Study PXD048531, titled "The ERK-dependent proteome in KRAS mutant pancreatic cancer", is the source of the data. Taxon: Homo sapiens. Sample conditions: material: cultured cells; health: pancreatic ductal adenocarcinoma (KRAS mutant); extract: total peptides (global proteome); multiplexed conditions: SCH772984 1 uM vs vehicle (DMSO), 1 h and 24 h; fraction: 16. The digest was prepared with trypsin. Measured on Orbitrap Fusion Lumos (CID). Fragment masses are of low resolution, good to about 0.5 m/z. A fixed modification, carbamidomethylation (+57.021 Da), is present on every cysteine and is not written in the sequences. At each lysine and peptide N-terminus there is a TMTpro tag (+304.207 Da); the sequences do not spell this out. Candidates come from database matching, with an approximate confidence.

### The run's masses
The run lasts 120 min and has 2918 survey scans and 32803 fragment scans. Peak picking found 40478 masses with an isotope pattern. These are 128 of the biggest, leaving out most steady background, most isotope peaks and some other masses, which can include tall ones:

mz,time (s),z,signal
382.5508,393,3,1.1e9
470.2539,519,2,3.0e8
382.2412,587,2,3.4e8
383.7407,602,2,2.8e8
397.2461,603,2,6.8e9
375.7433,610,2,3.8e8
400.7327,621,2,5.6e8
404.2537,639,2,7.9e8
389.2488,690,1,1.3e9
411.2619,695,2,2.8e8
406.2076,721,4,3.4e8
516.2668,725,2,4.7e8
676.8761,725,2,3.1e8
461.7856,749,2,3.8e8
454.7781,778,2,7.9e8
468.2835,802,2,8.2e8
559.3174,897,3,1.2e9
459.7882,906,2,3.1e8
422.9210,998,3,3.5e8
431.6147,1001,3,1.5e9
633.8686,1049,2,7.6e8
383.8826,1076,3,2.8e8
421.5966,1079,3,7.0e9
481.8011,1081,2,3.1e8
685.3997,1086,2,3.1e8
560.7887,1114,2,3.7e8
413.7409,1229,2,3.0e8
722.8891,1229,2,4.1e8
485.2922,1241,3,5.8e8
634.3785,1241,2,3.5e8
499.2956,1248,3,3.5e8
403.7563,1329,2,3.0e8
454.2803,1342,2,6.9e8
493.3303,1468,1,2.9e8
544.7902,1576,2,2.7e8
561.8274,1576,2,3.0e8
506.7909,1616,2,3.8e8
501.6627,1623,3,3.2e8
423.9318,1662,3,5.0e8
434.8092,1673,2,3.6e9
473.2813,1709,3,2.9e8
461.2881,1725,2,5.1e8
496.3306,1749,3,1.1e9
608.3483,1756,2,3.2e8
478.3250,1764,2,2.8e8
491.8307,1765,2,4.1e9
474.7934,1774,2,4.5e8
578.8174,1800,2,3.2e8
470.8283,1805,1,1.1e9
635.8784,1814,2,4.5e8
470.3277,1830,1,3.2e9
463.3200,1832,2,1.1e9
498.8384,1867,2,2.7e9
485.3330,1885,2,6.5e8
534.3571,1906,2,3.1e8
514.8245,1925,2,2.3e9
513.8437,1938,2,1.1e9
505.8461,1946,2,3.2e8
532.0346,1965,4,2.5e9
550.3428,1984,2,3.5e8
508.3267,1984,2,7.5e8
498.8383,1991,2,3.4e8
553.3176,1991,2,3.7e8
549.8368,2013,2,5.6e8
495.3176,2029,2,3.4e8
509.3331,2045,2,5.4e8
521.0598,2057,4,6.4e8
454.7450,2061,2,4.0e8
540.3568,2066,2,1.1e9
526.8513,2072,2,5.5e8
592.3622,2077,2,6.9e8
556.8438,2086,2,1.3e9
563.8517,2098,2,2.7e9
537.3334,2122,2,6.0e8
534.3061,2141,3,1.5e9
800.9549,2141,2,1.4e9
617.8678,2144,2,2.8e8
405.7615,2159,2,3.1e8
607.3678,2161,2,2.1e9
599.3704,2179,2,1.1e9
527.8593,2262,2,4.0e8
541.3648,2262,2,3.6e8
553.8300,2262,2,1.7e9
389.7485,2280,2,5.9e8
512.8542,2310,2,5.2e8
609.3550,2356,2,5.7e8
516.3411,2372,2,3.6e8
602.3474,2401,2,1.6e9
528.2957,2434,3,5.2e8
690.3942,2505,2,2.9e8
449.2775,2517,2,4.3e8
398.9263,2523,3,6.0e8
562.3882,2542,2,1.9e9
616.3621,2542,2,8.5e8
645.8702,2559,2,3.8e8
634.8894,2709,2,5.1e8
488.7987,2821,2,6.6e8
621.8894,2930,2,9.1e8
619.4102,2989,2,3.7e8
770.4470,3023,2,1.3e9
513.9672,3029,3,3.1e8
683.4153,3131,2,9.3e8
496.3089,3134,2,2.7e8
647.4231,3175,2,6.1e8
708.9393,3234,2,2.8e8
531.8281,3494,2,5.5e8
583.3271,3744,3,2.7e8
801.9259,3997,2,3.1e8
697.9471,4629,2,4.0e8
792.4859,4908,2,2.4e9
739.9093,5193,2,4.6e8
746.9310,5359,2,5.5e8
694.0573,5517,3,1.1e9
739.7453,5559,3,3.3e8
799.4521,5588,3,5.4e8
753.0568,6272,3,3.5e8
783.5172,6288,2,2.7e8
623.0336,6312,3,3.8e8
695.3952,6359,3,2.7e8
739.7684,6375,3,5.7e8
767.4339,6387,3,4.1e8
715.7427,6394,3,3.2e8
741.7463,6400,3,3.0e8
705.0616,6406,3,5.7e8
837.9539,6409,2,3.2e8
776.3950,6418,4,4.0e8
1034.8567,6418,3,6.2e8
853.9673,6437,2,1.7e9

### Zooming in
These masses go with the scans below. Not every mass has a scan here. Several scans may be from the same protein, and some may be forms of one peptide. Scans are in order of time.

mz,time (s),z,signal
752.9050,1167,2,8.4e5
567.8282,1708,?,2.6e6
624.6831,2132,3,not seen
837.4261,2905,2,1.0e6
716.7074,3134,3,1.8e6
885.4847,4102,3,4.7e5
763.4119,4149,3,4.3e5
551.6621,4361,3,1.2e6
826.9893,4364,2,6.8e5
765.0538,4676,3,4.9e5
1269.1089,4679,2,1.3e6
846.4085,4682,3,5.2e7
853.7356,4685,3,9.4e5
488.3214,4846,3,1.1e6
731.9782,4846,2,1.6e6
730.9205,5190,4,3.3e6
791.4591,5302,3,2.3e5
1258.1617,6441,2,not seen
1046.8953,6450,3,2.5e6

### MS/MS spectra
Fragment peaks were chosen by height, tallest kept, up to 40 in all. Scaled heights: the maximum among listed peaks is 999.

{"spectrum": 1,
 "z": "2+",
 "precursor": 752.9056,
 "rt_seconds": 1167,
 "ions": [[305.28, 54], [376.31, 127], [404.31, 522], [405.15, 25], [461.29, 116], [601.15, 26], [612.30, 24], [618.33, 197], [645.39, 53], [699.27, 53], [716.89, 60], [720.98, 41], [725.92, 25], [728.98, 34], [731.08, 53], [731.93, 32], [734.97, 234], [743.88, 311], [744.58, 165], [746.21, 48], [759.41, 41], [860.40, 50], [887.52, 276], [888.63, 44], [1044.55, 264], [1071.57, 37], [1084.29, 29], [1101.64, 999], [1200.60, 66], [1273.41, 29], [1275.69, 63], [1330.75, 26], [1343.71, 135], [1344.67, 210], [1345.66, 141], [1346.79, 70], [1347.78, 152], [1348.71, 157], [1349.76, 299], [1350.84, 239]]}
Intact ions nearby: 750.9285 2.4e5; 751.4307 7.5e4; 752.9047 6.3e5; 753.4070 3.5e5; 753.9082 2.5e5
What each peak is:
* 376.31 = a1
* 404.31 = b1
* 405.15 = b1 isotope
* 461.29 = b2
* 618.33 = y6
* 645.39 = b4
* 743.88 = precursor-H2O++
* 759.41 = b5
* 860.40 = y8
* 887.52 = b6
* 888.63 = b6 isotope
* 1044.55 = y10
* 1071.57 = b8
* 1101.64 = y11
* 1330.75 = b11
ID: VGPSNQPSTSAR - 99%
Source protein: E3 ubiquitin-protein ligase UHRF2 (UHRF2, Q96PU4)

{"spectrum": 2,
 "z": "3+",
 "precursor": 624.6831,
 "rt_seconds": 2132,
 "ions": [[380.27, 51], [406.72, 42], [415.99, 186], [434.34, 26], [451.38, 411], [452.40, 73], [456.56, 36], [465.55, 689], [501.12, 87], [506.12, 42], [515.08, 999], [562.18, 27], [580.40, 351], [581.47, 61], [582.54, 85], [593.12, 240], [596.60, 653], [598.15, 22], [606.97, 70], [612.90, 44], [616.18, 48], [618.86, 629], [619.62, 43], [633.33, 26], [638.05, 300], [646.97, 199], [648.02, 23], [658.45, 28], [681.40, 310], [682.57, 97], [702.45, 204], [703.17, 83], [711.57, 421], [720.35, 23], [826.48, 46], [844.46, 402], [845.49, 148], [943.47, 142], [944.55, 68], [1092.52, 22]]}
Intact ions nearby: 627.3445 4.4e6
What each peak is:
* 380.27 = b4++
* 406.72 = b5-H2O++
* 415.99 = b5++
* 451.38 = y1
* 452.40 = y1 isotope
* 465.55 = b6++
* 515.08 = b7++
* 580.40 = y2
* 581.47 = y2 isotope
* 596.60 = b8++
* 618.86 = precursor-H2O+++
* 638.05 = b9-H2O++
* 646.97 = b9++
* 658.45 = b3
* 681.40 = y3
* 682.57 = y3 isotope
* 702.45 = b10-H2O++
* 711.57 = b10++
* 720.35 = y10++
* 826.48 = y4-H2O
* 844.46 = y4
* 845.49 = y4 isotope
* 943.47 = y5
* 944.55 = y5 isotope
ID: ESHTAVVYTEK - 99%
Source protein: Host cell factor 1 (HCFC1, P51610)

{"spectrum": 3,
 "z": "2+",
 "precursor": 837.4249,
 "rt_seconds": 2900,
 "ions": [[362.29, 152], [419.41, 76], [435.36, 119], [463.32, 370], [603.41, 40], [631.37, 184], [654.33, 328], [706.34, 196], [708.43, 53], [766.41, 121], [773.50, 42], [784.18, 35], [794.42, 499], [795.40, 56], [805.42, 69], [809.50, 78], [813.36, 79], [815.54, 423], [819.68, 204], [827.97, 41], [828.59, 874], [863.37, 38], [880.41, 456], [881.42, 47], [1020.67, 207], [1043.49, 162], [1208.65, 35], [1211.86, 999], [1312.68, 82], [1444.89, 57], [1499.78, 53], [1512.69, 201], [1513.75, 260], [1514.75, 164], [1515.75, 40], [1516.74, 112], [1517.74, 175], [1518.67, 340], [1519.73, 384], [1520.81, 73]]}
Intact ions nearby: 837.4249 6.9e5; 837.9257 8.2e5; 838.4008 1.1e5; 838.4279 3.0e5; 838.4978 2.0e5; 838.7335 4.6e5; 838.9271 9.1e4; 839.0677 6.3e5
What each peak is:
* 362.29 = b1
* 435.36 = a2
* 463.32 = b2
* 603.41 = a4
* 631.37 = b4
* 654.33 = y6
* 766.41 = a5 or y7-NH3
* 794.42 = b5
* 795.40 = b5 isotope
* 828.59 = precursor-H2O++
* 863.37 = y8-NH3
* 880.41 = y8
* 881.42 = y8 isotope
* 1020.67 = b7
* 1043.49 = y9
* 1208.65 = b9
* 1312.68 = y12
* 1499.78 = b12
ID: GTPAYPESTFGSR - 99%
Source protein: DBIRD complex subunit ZNF326 (ZNF326, Q5BKZ1)

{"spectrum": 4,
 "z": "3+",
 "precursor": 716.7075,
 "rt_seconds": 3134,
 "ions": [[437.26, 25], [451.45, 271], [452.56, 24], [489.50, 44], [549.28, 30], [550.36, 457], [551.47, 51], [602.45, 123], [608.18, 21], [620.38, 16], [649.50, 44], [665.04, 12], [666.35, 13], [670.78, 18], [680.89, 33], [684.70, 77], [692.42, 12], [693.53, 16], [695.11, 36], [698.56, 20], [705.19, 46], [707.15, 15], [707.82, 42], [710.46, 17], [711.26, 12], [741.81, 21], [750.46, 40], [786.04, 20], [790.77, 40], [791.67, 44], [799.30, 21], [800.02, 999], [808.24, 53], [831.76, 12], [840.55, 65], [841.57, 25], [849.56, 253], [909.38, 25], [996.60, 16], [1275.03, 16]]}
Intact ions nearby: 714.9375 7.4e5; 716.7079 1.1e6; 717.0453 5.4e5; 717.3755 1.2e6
What each peak is:
* 451.45 = y1
* 452.56 = y1 isotope
* 550.36 = y2
* 551.47 = y2 isotope
* 608.18 = b3
* 649.50 = y3
* 695.11 = b4
* 750.46 = b12++
* 790.77 = b13-H2O++
* 800.02 = b13++
* 808.24 = b5
* 840.55 = b14-H2O++
* 849.56 = b14++
* 909.38 = b6
ID: DTSSITSCGDGNVVK - 99%
Source protein: Nuclear receptor coactivator 3 (NCOA3, Q9Y6Q9)

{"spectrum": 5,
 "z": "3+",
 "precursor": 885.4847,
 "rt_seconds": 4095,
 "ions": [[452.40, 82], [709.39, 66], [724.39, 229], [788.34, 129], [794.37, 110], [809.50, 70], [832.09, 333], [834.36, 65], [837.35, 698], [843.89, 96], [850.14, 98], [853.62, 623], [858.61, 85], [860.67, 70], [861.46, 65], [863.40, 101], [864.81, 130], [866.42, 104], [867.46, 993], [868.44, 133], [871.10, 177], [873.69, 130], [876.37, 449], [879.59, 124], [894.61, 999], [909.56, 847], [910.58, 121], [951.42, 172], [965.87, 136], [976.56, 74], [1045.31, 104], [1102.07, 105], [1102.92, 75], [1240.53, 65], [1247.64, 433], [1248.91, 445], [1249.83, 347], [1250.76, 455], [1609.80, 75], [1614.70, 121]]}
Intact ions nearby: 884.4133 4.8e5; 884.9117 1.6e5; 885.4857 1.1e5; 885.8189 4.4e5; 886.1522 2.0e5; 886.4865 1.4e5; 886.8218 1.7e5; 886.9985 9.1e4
What each peak is:
* 452.40 = b1
* 709.39 = y4
* 724.39 = b4
* 788.34 = b12++
* 809.50 = a5
* 837.35 = b5 or b13++
* 867.46 = y6
* 868.44 = y6 isotope
* 879.59 = precursor-H2O+++
* 894.61 = b14++
* 909.56 = y15++
* 965.87 = y16++
* 1045.31 = y18++
* 1102.07 = y19++
ID: FNSAIPSTPSIRPN(+0.98)GTSGNK - 90%
Source protein: Cytoskeleton-associated protein 2-like (CKAP2L, Q8IYA6)

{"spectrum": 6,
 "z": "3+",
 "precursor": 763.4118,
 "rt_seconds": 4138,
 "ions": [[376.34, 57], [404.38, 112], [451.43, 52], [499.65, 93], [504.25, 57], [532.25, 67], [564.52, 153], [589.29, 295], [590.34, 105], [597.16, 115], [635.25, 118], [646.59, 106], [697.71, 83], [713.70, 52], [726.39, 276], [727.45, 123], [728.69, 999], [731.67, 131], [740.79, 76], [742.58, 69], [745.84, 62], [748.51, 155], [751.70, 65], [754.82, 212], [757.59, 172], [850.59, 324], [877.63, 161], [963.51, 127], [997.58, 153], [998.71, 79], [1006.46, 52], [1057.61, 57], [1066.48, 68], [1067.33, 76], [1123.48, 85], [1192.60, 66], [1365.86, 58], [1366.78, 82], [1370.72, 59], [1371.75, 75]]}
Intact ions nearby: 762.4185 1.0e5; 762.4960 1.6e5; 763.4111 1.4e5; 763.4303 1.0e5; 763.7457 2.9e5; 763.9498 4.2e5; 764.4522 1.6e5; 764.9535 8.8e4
What each peak is:
* 376.34 = y3-NH3
* 499.65 = y9++
* 589.29 = y5
* 590.34 = y5 isotope
* 635.25 = b3
* 646.59 = b9++
* 697.71 = y13-H2O++ or y13-NH3++
* 726.39 = y6
* 727.45 = y6 isotope
* 748.51 = b4
* 757.59 = precursor-H2O+++
* 850.59 = b13++
* 877.63 = b5
* 997.58 = y9
* 998.71 = y9 isotope
* 1006.46 = b6
* 1057.61 = b17++
* 1192.60 = b8
ID: TTQLEEGEVGTLHPVFAR - 99%
Source protein: KICSTOR complex protein SZT2 (SZT2, Q5T011)

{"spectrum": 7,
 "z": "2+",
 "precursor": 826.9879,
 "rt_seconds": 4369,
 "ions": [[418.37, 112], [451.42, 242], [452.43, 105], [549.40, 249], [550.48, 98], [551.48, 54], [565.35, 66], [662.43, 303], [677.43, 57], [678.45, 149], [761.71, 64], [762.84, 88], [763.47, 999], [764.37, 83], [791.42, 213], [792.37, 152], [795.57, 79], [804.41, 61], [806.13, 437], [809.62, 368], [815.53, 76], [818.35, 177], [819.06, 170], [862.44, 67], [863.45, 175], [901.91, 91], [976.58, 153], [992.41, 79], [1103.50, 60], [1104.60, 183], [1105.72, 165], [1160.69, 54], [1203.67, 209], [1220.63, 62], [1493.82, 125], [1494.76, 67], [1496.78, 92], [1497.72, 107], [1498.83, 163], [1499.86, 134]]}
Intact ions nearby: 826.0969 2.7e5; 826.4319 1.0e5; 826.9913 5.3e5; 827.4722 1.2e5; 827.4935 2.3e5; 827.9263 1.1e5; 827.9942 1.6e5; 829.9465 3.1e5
What each peak is:
* 451.42 = y1
* 549.40 = b2
* 662.43 = b3
* 678.45 = y3
* 763.47 = a4
* 791.42 = b4 or y4
* 818.35 = precursor-H2O++
* 862.44 = b5
* 1103.50 = b7
* 1104.60 = y7
ID: EDLEALQVK - 99%
Source protein: Exostosin-2 (EXT2, Q93063)

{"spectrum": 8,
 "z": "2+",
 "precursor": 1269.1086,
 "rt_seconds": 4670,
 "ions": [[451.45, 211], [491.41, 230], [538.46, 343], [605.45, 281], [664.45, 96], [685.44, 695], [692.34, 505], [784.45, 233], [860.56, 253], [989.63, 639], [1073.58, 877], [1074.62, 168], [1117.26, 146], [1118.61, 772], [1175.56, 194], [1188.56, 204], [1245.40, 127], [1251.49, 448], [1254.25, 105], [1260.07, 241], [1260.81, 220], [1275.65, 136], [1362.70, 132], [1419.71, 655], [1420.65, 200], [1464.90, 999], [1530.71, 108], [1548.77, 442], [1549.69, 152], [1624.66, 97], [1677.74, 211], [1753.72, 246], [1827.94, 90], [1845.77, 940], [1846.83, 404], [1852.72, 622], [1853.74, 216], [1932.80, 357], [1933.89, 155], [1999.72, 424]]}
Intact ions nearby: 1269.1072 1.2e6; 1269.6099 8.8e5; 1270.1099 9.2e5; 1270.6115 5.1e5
What each peak is:
* 451.45 = y1
* 491.41 = b1
* 538.46 = y2
* 605.45 = b2
* 664.45 = a3
* 685.44 = y3
* 692.34 = b3
* 784.45 = y4
* 860.56 = b5
* 989.63 = b6
* 1073.58 = y6
* 1074.62 = y6 isotope
* 1118.61 = b7
* 1175.56 = b8
* 1188.56 = y7
* 1245.40 = b9-NH3
* 1260.07 = precursor-H2O++
* 1275.65 = y8
* 1362.70 = y9
* 1419.71 = y10
* 1420.65 = y10 isotope
* 1464.90 = b11
* 1530.71 = y11-H2O
* 1548.77 = y11
* 1549.69 = y11 isotope
* 1624.66 = b12
* 1677.74 = y12
* 1753.72 = b13
* 1827.94 = y14-H2O
* 1845.77 = y14
* 1846.83 = y14 isotope
* 1852.72 = b14
* 1853.74 = b14 isotope
* 1932.80 = y15
* 1933.89 = y15 isotope
* 1999.72 = b15
ID: WNSPAEEGSSDCEVFSK - 99%
Source protein: Heat shock 70 kDa protein 4 (HSPA4, P34932)

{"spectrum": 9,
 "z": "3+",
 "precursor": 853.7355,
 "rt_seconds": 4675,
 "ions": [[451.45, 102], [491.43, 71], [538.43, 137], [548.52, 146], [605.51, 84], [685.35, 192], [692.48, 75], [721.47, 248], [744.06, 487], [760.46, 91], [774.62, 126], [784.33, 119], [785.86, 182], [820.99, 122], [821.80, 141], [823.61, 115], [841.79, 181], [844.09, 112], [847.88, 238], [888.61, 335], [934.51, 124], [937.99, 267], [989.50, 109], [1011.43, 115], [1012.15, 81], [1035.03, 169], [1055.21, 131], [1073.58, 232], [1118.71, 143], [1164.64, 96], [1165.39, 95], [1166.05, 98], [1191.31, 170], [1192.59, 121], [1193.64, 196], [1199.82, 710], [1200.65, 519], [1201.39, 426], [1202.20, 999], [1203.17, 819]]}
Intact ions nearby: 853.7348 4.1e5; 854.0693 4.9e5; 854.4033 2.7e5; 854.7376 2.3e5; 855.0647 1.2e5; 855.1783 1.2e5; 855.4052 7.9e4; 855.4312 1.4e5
Compared with scan 8, the neutral mass is about 21.98 Da heavier. Recurring here: scan 8's b3, b6, b7, y1, y2, y3, y4 and y6.
What each peak is:
* 451.45 = y1
* 491.43 = b1
* 538.43 = y2
* 605.51 = b2
* 685.35 = y3
* 692.48 = b3
* 721.47 = y10++
* 744.06 = b11++
* 784.33 = y4
* 785.86 = y11++
* 847.88 = precursor-H2O+++
* 888.61 = b13++
* 934.51 = y14++
* 937.99 = b14++
* 989.50 = b6
* 1011.43 = b15++
* 1035.03 = y16++
* 1055.21 = b16++
* 1073.58 = y6
* 1118.71 = b7
* 1192.59 = y7-H2O
* 1193.64 = y7-NH3
ID: WNSPAEEGSSDCEVFSK with a sodium ion in place of a proton (+21.982 Da) (unlocalised) - 90%
Source protein: Heat shock 70 kDa protein 4 (HSPA4, P34932)

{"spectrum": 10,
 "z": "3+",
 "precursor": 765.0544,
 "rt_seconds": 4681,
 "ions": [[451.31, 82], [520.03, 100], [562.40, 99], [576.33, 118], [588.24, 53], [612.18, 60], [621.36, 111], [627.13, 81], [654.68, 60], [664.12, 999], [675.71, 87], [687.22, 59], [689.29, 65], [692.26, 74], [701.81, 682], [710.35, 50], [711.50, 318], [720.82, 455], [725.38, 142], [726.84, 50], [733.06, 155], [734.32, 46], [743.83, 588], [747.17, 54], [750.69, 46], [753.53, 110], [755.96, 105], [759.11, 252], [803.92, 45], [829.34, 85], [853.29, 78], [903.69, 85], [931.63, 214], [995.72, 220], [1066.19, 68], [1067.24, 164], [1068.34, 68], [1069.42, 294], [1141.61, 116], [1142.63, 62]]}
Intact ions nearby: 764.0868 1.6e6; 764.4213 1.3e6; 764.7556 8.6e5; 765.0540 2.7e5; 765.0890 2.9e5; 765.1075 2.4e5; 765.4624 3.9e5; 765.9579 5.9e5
What each peak is:
* 562.40 = b7++
* 627.13 = b8++
* 692.26 = y5
* 733.06 = b10++
* 759.11 = precursor-H2O+++
* 829.34 = y6
* 995.72 = b14++
ID: M(+15.99)TNLTELELVHCDLER - 60% / other - 40%
Source protein: Volume-regulated anion channel subunit LRRC8C (LRRC8C, Q8TDW0), if the peptide is right

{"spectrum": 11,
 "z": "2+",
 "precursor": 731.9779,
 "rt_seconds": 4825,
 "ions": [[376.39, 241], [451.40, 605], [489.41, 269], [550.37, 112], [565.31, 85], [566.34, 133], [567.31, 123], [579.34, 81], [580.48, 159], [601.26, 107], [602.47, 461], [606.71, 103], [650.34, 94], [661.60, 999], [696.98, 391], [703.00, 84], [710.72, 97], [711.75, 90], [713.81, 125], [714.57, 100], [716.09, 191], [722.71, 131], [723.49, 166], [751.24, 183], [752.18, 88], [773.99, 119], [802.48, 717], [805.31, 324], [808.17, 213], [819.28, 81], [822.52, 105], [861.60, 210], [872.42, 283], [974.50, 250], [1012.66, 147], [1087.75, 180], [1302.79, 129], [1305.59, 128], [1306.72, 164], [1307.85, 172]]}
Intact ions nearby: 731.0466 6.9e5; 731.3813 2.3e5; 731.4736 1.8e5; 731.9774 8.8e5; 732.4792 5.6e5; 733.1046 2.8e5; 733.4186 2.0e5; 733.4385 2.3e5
What each peak is:
* 376.39 = b1
* 451.40 = y1
* 489.41 = b2
* 602.47 = b3
* 661.60 = y3
* 802.48 = b5
* 861.60 = y5
* 1012.66 = b7
* 1087.75 = y7
ID: ALLEAPLK - 98%
Source protein: Latent-transforming growth factor beta-binding protein 2 (LTBP2, Q14767)

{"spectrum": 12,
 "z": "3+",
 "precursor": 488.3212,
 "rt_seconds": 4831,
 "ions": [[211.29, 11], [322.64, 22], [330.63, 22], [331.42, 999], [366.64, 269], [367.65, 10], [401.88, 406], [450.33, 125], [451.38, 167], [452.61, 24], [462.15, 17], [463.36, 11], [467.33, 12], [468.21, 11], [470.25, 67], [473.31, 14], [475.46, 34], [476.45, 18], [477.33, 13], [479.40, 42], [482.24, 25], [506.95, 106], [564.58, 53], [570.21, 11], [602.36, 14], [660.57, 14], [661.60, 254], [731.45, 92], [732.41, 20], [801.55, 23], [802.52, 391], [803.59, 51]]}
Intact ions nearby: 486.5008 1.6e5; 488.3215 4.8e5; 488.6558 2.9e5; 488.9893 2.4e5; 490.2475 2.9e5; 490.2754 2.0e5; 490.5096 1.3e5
Same neutral mass as scan 11, in a different charge state and at about the same time. Shared peaks include scan 11's b5, y1 and y3.
What each peak is:
* 331.42 = y3++
* 366.64 = y4++ or b4++
* 401.88 = b5++
* 450.33 = b6++
* 451.38 = y1
* 506.95 = b7++
* 564.58 = y2
* 661.60 = y3
* 731.45 = b4
* 802.52 = b5
* 803.59 = b5 isotope
ID: ALLEAPLK - 99%
Source protein: Latent-transforming growth factor beta-binding protein 2 (LTBP2, Q14767)

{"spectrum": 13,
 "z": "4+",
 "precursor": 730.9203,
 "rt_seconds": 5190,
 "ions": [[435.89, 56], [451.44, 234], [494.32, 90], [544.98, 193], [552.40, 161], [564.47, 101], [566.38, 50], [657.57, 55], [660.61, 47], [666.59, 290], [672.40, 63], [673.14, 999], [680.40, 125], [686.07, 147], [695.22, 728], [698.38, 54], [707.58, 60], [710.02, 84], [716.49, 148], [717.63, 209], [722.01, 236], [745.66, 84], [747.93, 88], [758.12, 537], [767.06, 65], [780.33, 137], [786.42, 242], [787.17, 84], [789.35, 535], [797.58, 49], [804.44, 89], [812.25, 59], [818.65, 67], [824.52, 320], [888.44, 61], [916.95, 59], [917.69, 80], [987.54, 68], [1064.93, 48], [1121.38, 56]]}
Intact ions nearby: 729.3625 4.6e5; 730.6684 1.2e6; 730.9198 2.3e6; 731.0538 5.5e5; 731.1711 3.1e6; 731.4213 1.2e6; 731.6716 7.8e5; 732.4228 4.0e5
What each peak is:
* 451.44 = y1
* 494.32 = b7++
* 544.98 = b8++
* 552.40 = y2
* 666.59 = y9++
* 673.14 = b11++
* 680.40 = y3
* 695.22 = y10++
* 707.58 = b12-H2O++
* 716.49 = b12++
* 745.66 = y11++
* 758.12 = b13-H2O++
* 767.06 = b13++
* 786.42 = b14-H2O++
* 789.35 = y12++
* 824.52 = y13++
* 916.95 = y15++
* 987.54 = b7
* 1064.93 = b19++
* 1121.38 = b20++
ID: PVQTSAVTGQASTGPVTQIIQTK - 99%
Source protein: Host cell factor 1 (HCFC1, P51610)

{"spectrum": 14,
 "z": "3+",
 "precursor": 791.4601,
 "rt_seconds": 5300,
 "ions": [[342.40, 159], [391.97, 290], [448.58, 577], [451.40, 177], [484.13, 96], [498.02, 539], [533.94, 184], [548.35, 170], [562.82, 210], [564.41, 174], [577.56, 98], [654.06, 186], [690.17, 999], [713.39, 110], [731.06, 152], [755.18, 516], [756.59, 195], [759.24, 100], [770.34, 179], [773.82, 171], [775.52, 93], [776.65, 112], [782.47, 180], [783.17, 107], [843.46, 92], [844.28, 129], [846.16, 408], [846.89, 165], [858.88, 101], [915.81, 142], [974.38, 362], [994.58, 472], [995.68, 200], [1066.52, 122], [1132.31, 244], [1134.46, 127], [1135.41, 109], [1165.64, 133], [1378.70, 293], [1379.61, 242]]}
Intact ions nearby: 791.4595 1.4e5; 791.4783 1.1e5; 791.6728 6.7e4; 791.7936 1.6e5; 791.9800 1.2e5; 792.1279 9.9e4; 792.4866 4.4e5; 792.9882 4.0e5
What each peak is:
* 342.40 = b3++
* 391.97 = b4++
* 448.58 = b5++
* 498.02 = b6++
* 533.94 = y10++
* 577.56 = y11++
* 654.06 = b9++
* 690.17 = y13++
* 782.47 = b4
* 858.88 = b13++
* 915.81 = b14++
* 994.58 = b6
* 995.68 = b6 isotope
* 1066.52 = y10
* 1378.70 = y13
* 1379.61 = y13 isotope
ID: QLHVLVPQSPPTDLPGLTR - 90%
Source protein: Mediator of RNA polymerase II transcription subunit 26 (MED26, O95402)

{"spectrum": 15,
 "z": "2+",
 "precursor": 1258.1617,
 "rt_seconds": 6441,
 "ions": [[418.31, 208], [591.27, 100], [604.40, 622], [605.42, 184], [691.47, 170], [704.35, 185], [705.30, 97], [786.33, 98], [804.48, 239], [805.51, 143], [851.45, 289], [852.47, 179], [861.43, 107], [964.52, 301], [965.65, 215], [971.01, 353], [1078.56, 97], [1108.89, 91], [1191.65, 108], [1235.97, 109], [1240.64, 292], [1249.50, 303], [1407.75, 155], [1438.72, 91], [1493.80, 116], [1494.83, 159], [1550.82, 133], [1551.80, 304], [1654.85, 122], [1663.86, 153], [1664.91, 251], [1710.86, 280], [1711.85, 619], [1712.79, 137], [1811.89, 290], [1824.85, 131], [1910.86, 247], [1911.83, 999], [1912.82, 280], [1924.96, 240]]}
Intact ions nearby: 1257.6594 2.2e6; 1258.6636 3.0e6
What each peak is:
* 418.31 = b1
* 591.27 = y5
* 604.40 = b3
* 605.42 = b3 isotope
* 691.47 = b4
* 704.35 = y6 or y12++
* 786.33 = b5-H2O
* 804.48 = b5
* 805.51 = b5 isotope
* 851.45 = y7
* 852.47 = y7 isotope
* 861.43 = b6
* 964.52 = y8
* 965.65 = y8 isotope
* 1191.65 = y10 or b9-H2O
* 1249.50 = precursor-H2O++
* 1407.75 = y12
* 1438.72 = b11
* 1494.83 = y13
* 1551.80 = b12
* 1654.85 = y14
* 1664.91 = b13
* 1711.85 = y15
* 1712.79 = y15 isotope
* 1811.89 = b14
* 1824.85 = y16
* 1911.83 = y17
* 1912.82 = y17 isotope
* 1924.96 = b15
ID: IADSIGCSTN(+0.98)NILFLTDVTR - 65% / IADSIGCSTNN(+0.98)ILFLTDVTR - 25%
Source protein: Enolase-phosphatase E1 (ENOPH1, Q9UHY7)

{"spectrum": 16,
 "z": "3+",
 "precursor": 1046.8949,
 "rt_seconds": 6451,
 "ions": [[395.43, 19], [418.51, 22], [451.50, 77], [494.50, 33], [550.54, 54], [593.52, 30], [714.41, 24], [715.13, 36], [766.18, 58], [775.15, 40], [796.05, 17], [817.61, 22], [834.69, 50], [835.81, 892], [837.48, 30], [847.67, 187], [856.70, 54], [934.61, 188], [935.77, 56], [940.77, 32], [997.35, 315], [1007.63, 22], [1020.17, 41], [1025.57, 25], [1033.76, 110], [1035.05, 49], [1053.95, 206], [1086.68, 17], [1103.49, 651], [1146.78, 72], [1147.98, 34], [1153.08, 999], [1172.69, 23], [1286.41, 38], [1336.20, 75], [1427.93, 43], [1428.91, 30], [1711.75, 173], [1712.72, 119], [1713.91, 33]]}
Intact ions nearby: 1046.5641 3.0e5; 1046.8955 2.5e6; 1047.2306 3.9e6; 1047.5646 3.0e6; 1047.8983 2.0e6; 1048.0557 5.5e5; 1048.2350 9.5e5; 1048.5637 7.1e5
What each peak is:
* 451.50 = y1
* 550.54 = y2
* 714.41 = y11++
* 817.61 = y5-H2O
* 835.81 = y5
* 837.48 = y13-H2O++
* 847.67 = b11-H2O++
* 856.70 = b11++
* 934.61 = y6
* 935.77 = y6 isotope
* 940.77 = b13++
* 997.35 = b14++
* 1007.63 = b6-H2O
* 1025.57 = b6
* 1033.76 = y7
* 1053.95 = b15++
* 1103.49 = b16++
* 1146.78 = y8
* 1153.08 = b17++
* 1172.69 = b7
* 1286.41 = b20-H2O++
* 1427.93 = y11
* 1428.91 = y11 isotope
* 1711.75 = b11
* 1712.72 = b11 isotope
ID: INSNYEFCDTYPAIIVVPTSVK - 99%
Source protein: Phosphatidylinositol-3-phosphate phosphatase MTMR1 (MTMR1, Q13613)

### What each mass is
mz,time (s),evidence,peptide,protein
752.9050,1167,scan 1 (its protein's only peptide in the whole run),VGPSNQPSTSAR,UHRF2 (rests on one peptide)
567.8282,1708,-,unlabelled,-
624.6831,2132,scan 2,ESHTAVVYTEK,HCFC1
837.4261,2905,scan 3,GTPAYPESTFGSR,ZNF326
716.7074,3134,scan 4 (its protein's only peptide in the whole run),DTSSITSCGDGNVVK,NCOA3 (rests on one peptide)
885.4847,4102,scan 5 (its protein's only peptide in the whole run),FNSAIPSTPSIRPN(+0.98)GTSGNK,CKAP2L (rests on one peptide)
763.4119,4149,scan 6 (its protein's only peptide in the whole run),TTQLEEGEVGTLHPVFAR,SZT2 (rests on one peptide)
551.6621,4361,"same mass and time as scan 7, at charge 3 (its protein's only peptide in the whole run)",EDLEALQVK,EXT2 (rests on one peptide)
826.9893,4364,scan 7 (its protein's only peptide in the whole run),EDLEALQVK,EXT2 (rests on one peptide)
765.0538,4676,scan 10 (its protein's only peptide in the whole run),M(+15.99)TNLTELELVHCDLER (uncertain),"LRRC8C, if the peptide is right (rests on one peptide)"
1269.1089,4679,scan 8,WNSPAEEGSSDCEVFSK,HSPA4
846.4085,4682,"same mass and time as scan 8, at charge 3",WNSPAEEGSSDCEVFSK,HSPA4
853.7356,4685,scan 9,"WNSPAEEGSSDCEVFSK, carrying a sodium ion in place of a proton (+21.982 Da) at an undetermined site",HSPA4
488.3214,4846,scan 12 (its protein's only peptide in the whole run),ALLEAPLK,LTBP2 (rests on one peptide)
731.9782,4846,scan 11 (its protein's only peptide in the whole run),ALLEAPLK,LTBP2 (rests on one peptide)
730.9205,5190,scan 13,PVQTSAVTGQASTGPVTQIIQTK,HCFC1
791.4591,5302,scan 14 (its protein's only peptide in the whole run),QLHVLVPQSPPTDLPGLTR,MED26 (rests on one peptide)
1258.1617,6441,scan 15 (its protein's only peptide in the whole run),IADSIGCSTN(+0.98)NILFLTDVTR (uncertain),ENOPH1 (rests on one peptide)
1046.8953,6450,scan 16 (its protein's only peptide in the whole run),INSNYEFCDTYPAIIVVPTSVK,MTMR1 (rests on one peptide)

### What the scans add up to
- Scans 2 and 13: 2 peptides of Host cell factor 1 (HCFC1, P51610). These scans cover residues 201-211 and 691-713 of its 2035 residues.